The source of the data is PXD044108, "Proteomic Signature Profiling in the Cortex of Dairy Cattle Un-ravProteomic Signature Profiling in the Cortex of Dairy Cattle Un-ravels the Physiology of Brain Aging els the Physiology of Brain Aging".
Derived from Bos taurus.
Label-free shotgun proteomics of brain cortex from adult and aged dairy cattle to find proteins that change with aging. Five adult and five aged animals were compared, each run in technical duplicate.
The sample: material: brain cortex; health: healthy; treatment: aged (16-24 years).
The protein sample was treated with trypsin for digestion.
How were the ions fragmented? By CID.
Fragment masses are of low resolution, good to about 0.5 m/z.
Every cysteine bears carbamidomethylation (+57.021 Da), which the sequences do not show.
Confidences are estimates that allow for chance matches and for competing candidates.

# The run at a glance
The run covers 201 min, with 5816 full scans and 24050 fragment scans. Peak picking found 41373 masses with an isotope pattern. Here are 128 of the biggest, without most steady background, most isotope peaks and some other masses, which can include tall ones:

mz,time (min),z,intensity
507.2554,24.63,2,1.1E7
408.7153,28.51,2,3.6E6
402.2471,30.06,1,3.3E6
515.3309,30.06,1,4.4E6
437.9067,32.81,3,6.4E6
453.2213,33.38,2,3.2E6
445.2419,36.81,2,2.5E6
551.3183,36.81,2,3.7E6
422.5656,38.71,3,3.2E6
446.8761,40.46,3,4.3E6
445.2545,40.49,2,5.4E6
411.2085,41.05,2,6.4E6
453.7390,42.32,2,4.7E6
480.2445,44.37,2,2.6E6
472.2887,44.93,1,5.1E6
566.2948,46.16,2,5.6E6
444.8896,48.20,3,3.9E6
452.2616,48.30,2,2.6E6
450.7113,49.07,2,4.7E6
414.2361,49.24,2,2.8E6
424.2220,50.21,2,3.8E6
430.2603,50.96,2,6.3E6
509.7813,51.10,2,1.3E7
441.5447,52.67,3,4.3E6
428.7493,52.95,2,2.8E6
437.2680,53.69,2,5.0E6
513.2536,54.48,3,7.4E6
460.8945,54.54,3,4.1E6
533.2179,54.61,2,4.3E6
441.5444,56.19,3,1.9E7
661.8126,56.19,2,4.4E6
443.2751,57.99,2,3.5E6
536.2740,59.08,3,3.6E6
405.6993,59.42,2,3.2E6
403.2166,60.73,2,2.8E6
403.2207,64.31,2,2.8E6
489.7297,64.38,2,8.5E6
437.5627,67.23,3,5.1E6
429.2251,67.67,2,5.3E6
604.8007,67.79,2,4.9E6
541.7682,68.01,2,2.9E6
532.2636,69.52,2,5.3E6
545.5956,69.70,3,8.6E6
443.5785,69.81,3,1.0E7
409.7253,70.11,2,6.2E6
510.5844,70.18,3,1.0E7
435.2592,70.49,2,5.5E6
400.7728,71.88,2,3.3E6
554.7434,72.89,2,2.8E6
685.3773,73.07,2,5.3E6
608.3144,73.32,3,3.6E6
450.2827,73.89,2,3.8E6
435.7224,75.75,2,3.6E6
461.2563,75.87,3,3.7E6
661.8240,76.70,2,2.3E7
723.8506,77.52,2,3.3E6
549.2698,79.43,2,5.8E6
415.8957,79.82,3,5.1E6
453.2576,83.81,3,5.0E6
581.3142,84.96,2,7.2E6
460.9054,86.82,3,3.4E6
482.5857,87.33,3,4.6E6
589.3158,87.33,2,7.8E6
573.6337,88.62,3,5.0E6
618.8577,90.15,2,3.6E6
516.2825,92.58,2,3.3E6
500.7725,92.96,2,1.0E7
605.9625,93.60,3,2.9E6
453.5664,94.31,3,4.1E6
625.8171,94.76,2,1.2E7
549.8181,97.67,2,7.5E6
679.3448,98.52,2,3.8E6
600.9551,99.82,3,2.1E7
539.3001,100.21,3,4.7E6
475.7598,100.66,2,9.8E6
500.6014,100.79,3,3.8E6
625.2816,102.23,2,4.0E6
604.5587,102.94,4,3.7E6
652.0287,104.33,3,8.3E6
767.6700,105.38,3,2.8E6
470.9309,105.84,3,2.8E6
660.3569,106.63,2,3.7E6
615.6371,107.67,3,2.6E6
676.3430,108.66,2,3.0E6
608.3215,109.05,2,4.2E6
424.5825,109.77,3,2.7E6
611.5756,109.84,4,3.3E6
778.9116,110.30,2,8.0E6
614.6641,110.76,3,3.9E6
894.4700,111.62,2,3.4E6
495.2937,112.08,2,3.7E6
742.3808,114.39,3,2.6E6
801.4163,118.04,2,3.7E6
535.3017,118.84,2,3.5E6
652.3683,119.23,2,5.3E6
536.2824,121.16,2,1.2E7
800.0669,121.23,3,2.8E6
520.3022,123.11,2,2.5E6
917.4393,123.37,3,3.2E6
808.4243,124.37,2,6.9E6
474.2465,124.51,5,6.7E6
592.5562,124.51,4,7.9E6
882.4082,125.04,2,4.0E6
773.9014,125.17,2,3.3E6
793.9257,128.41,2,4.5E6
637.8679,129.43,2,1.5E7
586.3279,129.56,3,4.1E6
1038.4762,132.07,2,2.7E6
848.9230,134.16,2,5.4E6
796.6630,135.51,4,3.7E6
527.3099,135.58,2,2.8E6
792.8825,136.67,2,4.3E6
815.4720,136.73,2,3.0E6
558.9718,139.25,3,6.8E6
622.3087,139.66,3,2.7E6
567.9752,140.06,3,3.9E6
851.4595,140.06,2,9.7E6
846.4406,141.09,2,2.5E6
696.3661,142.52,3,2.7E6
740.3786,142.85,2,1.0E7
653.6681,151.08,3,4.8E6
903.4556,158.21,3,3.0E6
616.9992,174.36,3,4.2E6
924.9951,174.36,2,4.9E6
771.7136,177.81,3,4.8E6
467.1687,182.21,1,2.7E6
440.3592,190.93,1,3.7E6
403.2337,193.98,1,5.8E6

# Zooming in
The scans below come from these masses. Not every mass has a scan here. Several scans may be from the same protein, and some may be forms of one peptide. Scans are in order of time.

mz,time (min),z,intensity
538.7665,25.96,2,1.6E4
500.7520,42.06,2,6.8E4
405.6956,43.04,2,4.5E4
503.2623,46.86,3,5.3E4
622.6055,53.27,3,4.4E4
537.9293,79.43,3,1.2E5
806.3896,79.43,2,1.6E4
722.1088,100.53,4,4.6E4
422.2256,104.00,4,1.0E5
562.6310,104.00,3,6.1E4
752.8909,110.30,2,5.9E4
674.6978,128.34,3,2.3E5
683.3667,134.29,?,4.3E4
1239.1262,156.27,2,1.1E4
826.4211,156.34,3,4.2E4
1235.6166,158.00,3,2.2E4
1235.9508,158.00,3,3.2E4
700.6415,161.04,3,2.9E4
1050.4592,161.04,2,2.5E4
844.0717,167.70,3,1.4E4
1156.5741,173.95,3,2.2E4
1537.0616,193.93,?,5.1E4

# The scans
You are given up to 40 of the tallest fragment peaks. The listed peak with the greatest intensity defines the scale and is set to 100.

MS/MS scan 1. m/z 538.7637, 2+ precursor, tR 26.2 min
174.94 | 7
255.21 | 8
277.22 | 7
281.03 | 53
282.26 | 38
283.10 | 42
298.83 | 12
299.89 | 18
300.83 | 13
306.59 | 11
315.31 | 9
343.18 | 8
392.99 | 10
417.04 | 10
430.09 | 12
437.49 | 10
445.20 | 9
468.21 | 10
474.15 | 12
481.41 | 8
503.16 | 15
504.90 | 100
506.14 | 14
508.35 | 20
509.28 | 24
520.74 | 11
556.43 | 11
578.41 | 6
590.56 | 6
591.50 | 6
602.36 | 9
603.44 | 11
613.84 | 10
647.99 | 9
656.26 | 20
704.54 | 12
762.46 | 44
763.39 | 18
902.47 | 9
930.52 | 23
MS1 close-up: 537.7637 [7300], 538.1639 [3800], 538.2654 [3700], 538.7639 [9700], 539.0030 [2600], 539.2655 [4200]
Candidate: RADMSSNPAK
Posterior probability: 0.99
Protein: Tenascin (TNC, F1MRZ6)
Ion assignments:
281.03: b5++
762.46: b7
930.52: b9
763.39: b7 isotope
474.15: b4
603.44: y6
902.47: y9-H2O or a9
315.31: y3 or a3
343.18: b3

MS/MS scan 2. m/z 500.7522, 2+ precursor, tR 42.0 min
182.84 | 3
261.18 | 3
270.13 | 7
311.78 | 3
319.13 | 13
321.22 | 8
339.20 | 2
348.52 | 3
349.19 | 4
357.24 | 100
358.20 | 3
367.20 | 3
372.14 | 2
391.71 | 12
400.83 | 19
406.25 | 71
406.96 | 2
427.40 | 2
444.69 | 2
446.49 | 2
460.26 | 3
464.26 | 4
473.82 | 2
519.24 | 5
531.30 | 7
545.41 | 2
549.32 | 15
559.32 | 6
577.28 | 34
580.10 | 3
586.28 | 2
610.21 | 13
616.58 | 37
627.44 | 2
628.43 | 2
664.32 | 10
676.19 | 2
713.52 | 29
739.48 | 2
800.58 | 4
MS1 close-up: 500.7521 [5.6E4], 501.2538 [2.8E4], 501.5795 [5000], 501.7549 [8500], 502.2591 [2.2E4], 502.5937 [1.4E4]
Candidate: EASPPISGDK
Posterior probability: 0.99
Protein: Microtubule-associated protein (MAP2, F1MEW3)
Ion assignments:
357.24: y7++ or a4
406.25: y4
616.58: y6
577.28: b6-H2O
713.52: y7
400.83: y8++
319.13: y3
391.71: y8-H2O++
664.32: b7-H2O
270.13: b3-H2O
519.24: y5
800.58: y8
464.26: b5-H2O
367.20: b4-H2O
739.48: b8

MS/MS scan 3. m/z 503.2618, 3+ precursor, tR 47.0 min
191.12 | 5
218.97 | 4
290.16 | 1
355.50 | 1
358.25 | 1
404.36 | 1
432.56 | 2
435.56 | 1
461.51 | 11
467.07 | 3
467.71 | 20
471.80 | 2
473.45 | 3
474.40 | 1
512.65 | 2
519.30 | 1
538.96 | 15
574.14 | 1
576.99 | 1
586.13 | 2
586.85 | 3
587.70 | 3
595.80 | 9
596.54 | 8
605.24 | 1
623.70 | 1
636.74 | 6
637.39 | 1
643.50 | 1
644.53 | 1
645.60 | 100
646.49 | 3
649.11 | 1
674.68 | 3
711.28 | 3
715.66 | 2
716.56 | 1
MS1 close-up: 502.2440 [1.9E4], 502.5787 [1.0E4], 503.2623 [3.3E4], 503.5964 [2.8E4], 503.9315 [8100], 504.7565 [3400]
Candidate: SMVNPHIQKDNPK
Posterior probability: 0.99
Protein: CDGSH iron-sulfur domain-containing protein 1 (CISD1, Q3ZBU2)
Ion assignments:
645.60: y11++
538.96: y9++
595.80: y10++
636.74: y11-H2O++
191.12: a2
473.45: y4
711.28: y12++

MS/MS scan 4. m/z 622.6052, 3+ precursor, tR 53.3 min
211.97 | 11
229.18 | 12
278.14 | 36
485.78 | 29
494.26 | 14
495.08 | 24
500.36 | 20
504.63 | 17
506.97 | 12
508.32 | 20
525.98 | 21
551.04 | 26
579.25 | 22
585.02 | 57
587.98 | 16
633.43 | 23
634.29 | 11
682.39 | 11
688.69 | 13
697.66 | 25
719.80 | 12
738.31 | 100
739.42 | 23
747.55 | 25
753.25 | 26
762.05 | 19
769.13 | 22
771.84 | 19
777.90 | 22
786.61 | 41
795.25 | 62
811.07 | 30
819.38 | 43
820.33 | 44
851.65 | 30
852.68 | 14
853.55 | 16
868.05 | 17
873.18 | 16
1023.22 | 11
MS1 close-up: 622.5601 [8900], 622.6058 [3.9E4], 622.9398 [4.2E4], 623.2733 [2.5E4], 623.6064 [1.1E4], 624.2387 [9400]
Candidate: NNDEKYNHIDESEMK
Posterior probability: 0.99
Protein: Heat shock protein 105 kDa (HSPH1, Q0IIM3)
Ion assignments:
738.31: y6
795.25: b13++
585.02: y14+++
819.38: y13++
278.14: y2
851.65: b14-H2O++ or y7
697.66: y11++
495.08: y8++
633.43: y10++
739.42: y6 isotope
508.32: b8++ or y12+++
762.05: y12++
494.26: y4
229.18: b2
211.97: b2-NH3

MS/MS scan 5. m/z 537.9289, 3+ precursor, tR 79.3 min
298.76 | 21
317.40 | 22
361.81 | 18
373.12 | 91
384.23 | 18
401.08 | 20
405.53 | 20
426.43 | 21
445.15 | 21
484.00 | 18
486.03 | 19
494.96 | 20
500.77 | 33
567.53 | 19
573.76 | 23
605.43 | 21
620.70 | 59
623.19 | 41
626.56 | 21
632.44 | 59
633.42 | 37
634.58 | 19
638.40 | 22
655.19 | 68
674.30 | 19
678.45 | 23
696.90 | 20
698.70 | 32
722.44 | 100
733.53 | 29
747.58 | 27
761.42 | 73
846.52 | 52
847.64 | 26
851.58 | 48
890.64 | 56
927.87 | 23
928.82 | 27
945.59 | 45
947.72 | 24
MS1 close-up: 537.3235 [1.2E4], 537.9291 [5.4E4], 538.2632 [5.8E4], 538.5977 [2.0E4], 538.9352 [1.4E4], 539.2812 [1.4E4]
Candidate: DAHVSIVEECVPEK
Posterior probability: 0.90
Protein: Microtubule-associated protein (MAP2, F1MEW3)
Ion assignments:
722.44: b7
373.12: y3
761.42: y6
632.44: y5
620.70: b11++
890.64: y7
851.58: b8
623.19: b6
733.53: b13++
426.43: b8++
605.43: b6-H2O
361.81: b7++

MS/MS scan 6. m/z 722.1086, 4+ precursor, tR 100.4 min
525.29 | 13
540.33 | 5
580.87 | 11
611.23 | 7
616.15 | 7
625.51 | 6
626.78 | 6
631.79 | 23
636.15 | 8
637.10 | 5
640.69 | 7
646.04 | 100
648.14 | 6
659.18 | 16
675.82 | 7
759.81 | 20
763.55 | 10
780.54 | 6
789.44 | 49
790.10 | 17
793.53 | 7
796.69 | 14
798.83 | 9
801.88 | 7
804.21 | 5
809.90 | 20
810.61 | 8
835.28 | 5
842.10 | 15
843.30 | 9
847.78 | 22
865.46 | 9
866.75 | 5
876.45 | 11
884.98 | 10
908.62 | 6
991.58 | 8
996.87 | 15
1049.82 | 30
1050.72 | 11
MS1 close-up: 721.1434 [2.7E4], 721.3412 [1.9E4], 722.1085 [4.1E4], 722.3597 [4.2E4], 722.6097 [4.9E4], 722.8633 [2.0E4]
Candidate: ESEPPKLIDEETNIIQPSTEHTYSK
Posterior probability: 0.90
Protein: Microtubule-associated protein (MAP2, F1MEW3)
Ion assignments:
646.04: y11++
789.44: b14-H2O++
847.78: y22+++
759.81: y13++
809.90: y14++
996.87: y17++
525.29: y9++
876.45: b8-H2O
763.55: b7-H2O
798.83: b14++
865.46: y7
991.58: b9-H2O

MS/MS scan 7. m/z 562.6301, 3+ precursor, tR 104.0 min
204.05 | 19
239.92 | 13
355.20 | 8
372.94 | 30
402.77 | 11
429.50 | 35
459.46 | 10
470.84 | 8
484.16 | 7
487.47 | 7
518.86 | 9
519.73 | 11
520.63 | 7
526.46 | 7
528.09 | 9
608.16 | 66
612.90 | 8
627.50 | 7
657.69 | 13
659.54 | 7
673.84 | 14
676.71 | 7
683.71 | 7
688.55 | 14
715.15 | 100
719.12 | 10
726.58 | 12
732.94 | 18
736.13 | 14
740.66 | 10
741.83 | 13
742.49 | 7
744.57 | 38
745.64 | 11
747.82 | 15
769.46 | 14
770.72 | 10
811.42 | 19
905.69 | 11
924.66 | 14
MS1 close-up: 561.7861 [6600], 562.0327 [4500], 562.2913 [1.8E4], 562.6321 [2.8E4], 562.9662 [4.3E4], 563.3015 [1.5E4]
Candidate: EKDVLEDIPKWEGK
Posterior probability: 0.99
Protein: Microtubule-associated protein (MAP2, F1MEW3)
Ion assignments:
715.15: y12++
608.16: y10++
744.57: y6
429.50: y7++
204.05: y2
811.42: b7-H2O
732.94: b12-H2O++
657.69: y11++
741.83: b12++
745.64: y6 isotope
770.72: b13++
355.20: b3-H2O

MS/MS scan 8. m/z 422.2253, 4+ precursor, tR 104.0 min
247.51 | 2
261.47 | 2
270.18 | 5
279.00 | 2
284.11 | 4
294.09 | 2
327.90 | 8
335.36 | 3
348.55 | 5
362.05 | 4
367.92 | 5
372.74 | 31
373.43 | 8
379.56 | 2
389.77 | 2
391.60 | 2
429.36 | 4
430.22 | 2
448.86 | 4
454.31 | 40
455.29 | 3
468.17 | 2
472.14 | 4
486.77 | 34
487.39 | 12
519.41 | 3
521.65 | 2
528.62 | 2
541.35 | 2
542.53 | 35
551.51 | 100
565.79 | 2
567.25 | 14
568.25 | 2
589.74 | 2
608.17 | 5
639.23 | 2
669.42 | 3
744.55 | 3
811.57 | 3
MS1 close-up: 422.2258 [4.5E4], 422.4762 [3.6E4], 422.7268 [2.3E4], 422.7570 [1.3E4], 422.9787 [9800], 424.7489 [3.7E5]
Same neutral mass as scan 7, at another charge and at about the same time. The peaks in common include that scan's y6, y7++ and y10++.
Candidate: EKDVLEDIPKWEGK
Posterior probability: 0.99
Protein: Microtubule-associated protein (MAP2, F1MEW3)
Ion assignments:
551.51: y9++
454.31: b4-H2O
542.53: y9-H2O++
486.77: y8++
372.74: y6++
567.25: b5-H2O
373.43: b3
608.17: y10++
429.36: y7++
744.55: y6
519.41: y4
568.25: b5-H2O isotope

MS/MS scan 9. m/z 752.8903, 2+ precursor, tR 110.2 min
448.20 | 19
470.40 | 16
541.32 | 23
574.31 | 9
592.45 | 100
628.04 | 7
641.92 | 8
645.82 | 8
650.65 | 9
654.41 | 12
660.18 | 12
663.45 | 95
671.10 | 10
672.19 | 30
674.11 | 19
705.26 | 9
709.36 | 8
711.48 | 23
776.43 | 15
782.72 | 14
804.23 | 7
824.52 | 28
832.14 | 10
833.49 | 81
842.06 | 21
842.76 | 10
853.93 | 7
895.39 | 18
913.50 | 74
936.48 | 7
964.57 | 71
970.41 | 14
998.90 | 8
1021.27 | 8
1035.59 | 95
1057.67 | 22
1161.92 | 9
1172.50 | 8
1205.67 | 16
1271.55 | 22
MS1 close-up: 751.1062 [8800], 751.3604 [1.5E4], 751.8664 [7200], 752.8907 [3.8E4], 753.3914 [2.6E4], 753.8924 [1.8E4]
Candidate: ADIGIAMGIAGSDVSK
Posterior probability: 0.99
Protein: Sodium/potassium-transporting ATPase subunit alpha-2 (ATP1A2, A2VDL6)
Ion assignments:
592.45: y6
1035.59: y11
663.45: y7
833.49: y9
913.50: b10
964.57: y10
672.19: b7
824.52: b9-H2O
711.48: b8-H2O
541.32: b6
1271.55: b14
1057.67: b12
448.20: y4
895.39: b10-H2O
1205.67: y13
470.40: b5
776.43: y8
970.41: b11
660.18: y14++
654.41: b7-H2O
574.31: y6-H2O
1172.50: b13

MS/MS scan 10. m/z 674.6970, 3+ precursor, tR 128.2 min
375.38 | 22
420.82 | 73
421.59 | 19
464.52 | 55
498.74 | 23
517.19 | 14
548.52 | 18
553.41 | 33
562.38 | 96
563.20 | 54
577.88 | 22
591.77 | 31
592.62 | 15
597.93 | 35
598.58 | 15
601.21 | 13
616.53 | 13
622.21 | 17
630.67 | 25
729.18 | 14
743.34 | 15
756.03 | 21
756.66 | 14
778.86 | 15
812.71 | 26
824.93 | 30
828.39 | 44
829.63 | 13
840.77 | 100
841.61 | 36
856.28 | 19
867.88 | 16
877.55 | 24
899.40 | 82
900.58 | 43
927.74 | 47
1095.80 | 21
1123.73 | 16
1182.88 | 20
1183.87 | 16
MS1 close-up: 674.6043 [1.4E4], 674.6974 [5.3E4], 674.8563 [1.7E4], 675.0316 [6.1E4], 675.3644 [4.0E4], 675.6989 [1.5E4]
Candidate: KDEWGLVAPVSPGPLTPMK
Posterior probability: 0.99
Protein: Microtubule-associated protein (MAP2, F1MEW3)
Ion assignments:
840.77: y8
562.38: y11++
899.40: b8
464.52: y9++
927.74: y9
828.39: b7
900.58: b8 isotope
841.61: y8 isotope
597.93: y12++
591.77: b11++
824.93: b16++
375.38: y3
1095.80: b10
1182.88: b11
548.52: b10++
1123.73: y11
1183.87: b11 isotope
616.53: b5

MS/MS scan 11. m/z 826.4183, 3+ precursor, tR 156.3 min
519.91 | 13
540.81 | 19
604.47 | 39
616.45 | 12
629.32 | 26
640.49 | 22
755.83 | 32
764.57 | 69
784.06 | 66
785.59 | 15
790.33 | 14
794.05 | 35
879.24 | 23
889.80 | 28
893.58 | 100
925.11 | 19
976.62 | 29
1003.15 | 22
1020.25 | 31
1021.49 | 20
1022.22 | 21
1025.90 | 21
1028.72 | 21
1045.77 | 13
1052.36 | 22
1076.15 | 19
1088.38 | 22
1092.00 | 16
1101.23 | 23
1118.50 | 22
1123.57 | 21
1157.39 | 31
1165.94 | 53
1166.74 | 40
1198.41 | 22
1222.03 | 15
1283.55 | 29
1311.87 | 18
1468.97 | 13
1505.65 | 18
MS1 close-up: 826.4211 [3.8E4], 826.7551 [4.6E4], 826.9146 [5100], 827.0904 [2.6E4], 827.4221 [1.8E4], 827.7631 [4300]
Candidate: LEVGMVGVNEGLISSVECPFGGVK
Posterior probability: 0.90
Protein: Succinate-semialdehyde dehydrogenase (ALDH5A1, A0AAA9TXM1)
Ion assignments:
893.58: y8
764.57: y7
784.06: b16-H2O++
1165.94: b23++
1166.74: y11
604.47: y6
1157.39: b23-H2O++
1118.50: y22++
1088.38: b21++
640.49: y12++
1028.72: b10
925.11: y18++
1311.87: b13
785.59: b8
790.33: y15++

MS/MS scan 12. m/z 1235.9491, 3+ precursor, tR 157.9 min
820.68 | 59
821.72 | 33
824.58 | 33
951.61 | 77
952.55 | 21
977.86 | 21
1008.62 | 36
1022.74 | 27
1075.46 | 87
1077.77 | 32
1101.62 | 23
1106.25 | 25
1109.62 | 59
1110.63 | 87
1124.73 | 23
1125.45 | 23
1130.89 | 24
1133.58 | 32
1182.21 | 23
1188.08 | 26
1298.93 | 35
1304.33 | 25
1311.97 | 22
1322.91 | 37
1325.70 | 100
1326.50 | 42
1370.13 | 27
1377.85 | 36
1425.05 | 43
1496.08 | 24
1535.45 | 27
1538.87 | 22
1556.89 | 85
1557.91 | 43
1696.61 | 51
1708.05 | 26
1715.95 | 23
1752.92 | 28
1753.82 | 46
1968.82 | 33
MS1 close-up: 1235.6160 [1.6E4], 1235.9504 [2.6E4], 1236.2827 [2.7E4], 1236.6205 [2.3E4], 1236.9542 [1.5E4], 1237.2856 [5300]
Candidate: GQEPPTDILKQDSFPVSLEQ(+0.98)AVTDSAMTTQTLEK
Posterior probability: 0.60
Runners-up: GQEPPTDILKQDSFPVSLEQAVTDSAMTTQTLEK selected as M+1 - 0.10
Protein: Microtubule-associated protein (MAP2, F1MEW3), if the peptide is right
Ion assignments, taking the likeliest candidate:
1325.70: y12
1075.46: y20++
1556.89: b14
951.61: y8 or b9
1109.62: y10
820.68: y7
1696.61: y31++
1753.82: y16
1425.05: y13
1557.91: b14 isotope
1322.91: b12
821.72: y7 isotope
1752.92: b16
1022.74: y9
1106.25: b20++
1496.08: y14
1182.21: b22-H2O++
1125.45: y31-H2O+++
1715.95: b32++
1538.87: b14-H2O
977.86: y18++

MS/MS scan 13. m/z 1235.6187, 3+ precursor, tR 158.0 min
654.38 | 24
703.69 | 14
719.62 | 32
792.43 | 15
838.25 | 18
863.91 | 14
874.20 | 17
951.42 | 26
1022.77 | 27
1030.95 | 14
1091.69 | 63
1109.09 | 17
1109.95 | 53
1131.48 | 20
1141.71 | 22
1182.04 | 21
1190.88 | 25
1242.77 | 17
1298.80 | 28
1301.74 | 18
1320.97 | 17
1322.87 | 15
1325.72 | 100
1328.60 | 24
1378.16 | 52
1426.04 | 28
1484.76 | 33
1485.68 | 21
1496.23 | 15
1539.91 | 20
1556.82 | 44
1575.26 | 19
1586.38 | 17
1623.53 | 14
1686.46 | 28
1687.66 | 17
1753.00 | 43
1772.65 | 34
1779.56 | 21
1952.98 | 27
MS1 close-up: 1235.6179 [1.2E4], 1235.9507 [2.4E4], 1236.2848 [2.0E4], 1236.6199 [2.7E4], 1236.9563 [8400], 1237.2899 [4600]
Candidate: GQEPPTDILKQDSFPVSLEQAVTDSAMTTQTLEK
Posterior probability: 0.90
Protein: Microtubule-associated protein (MAP2, F1MEW3)
Ion assignments:
1325.72: y12
1091.69: y10-H2O
1109.95: y10
1378.16: y25++ or b26++
1556.82: b14
1753.00: y16 or b16
1484.76: b28-H2O++
719.62: y6
1298.80: b24++
1952.98: y18 or b18
1022.77: y9
951.42: y8 or b9
1190.88: b22++
1182.04: b22-H2O++ or b22-NH3++
838.25: b8
1322.87: b12

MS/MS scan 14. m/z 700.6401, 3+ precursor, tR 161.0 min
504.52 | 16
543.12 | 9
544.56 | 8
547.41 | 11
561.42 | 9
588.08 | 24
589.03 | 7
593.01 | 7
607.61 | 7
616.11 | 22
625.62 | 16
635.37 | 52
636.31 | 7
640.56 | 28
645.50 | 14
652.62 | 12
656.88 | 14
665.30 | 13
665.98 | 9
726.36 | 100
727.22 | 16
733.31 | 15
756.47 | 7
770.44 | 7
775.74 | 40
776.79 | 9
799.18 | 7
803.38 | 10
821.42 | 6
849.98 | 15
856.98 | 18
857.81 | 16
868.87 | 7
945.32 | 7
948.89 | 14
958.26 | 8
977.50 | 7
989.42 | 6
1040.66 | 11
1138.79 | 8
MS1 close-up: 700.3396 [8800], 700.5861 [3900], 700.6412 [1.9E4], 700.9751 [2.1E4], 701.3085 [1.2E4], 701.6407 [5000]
Candidate: SVNEMMEWMNNVMSAQAK
Posterior probability: 0.90
Protein: Heat shock protein 105 kDa (HSPH1, Q0IIM3)
Ion assignments:
635.37: y6
640.56: y11++
504.52: y5
733.31: b12++
547.41: y10++
803.38: b7-H2O
561.42: b5
1138.79: b9
799.18: b13++
770.44: y13++
977.50: b17++
636.31: y6 isotope
821.42: b7
989.42: b8-H2O

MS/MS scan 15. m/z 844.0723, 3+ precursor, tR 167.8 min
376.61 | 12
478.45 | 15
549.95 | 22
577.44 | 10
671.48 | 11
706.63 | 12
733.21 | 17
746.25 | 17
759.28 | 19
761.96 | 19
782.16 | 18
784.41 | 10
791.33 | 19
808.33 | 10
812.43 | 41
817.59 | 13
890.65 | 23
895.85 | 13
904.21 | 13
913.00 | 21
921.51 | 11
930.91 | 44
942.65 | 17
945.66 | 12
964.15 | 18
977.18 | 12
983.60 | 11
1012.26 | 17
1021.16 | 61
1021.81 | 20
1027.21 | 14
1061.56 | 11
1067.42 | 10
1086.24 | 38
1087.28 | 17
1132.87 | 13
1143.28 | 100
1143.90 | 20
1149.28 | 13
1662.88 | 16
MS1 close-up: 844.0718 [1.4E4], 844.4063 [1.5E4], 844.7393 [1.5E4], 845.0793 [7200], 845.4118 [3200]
Candidate: QFDSPMPSPFQGGSFTLPFDISK
Posterior probability: 0.60
Protein: Microtubule-associated protein (MAP2, F1MEW3), if the peptide is right
Ion assignments:
913.00: y17++ or b17++
1027.21: y19++
904.21: b17-H2O++ or y17-H2O++
1149.28: b21++
1061.56: y20-H2O++
1067.42: y9

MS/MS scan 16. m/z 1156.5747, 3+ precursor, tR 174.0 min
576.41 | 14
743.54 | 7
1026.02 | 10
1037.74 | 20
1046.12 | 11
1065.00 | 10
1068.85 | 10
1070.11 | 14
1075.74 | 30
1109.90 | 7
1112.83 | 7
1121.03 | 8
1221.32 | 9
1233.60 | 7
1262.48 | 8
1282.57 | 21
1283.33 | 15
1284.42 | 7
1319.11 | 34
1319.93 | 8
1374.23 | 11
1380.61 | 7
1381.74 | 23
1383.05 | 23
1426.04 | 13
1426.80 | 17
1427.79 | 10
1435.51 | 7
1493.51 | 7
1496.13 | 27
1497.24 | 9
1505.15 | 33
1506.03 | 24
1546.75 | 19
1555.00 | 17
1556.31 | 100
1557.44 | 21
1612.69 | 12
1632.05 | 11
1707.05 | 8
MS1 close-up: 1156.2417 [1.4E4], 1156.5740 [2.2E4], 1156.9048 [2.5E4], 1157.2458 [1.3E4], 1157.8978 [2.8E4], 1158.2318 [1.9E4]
Candidate: QGTPVEIEAVKPVDMGGDEPKEQVAASESERGK
Posterior probability: 0.60
Protein: Nuclear autoantigenic sperm protein (NASP, Q2T9P4), if the peptide is right
Ion assignments:
1555.00: b30++
576.41: y5
1493.51: y28++
1109.90: y21++

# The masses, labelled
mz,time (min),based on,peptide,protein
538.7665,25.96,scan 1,RADMSSNPAK,TNC
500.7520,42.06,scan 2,EASPPISGDK,MAP2
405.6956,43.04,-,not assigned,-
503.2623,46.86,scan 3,SMVNPHIQKDNPK,CISD1
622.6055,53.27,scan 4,NNDEKYNHIDESEMK,HSPH1
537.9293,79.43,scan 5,DAHVSIVEECVPEK,MAP2
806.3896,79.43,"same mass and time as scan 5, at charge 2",DAHVSIVEECVPEK,MAP2
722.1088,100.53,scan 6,ESEPPKLIDEETNIIQPSTEHTYSK,MAP2
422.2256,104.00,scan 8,EKDVLEDIPKWEGK,MAP2
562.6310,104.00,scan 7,EKDVLEDIPKWEGK,MAP2
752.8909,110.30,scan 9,ADIGIAMGIAGSDVSK,ATP1A2
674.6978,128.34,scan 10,KDEWGLVAPVSPGPLTPMK,MAP2
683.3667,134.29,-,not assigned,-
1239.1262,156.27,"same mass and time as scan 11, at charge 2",LEVGMVGVNEGLISSVECPFGGVK,ALDH5A1
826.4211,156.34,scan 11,LEVGMVGVNEGLISSVECPFGGVK,ALDH5A1
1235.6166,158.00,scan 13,GQEPPTDILKQDSFPVSLEQAVTDSAMTTQTLEK,MAP2
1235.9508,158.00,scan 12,GQEPPTDILKQDSFPVSLEQ(+0.98)AVTDSAMTTQTLEK (uncertain),"MAP2, if the peptide is right"
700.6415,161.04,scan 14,SVNEMMEWMNNVMSAQAK,HSPH1
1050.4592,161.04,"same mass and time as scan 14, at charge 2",SVNEMMEWMNNVMSAQAK,HSPH1
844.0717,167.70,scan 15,QFDSPMPSPFQGGSFTLPFDISK (uncertain),"MAP2, if the peptide is right"
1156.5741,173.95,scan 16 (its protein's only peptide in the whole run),QGTPVEIEAVKPVDMGGDEPKEQVAASESERGK (uncertain),"NASP, if the peptide is right (rests on one peptide)"
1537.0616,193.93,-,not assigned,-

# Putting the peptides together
- Scans 2, 5, 6, 7, 8, 10 and 13: 6 peptides of Microtubule-associated protein (MAP2, F1MEW3). These scans cover residues 440-472, 558-571, 624-648, 653-686 and 1102-1111 of its 2001 residues. Scans 12 and 15 may belong here too.
- Scans 4 and 14: 2 peptides of Heat shock protein 105 kDa (HSPH1, Q0IIM3). These scans cover residues 736-750 and 755-772 of its 859 residues.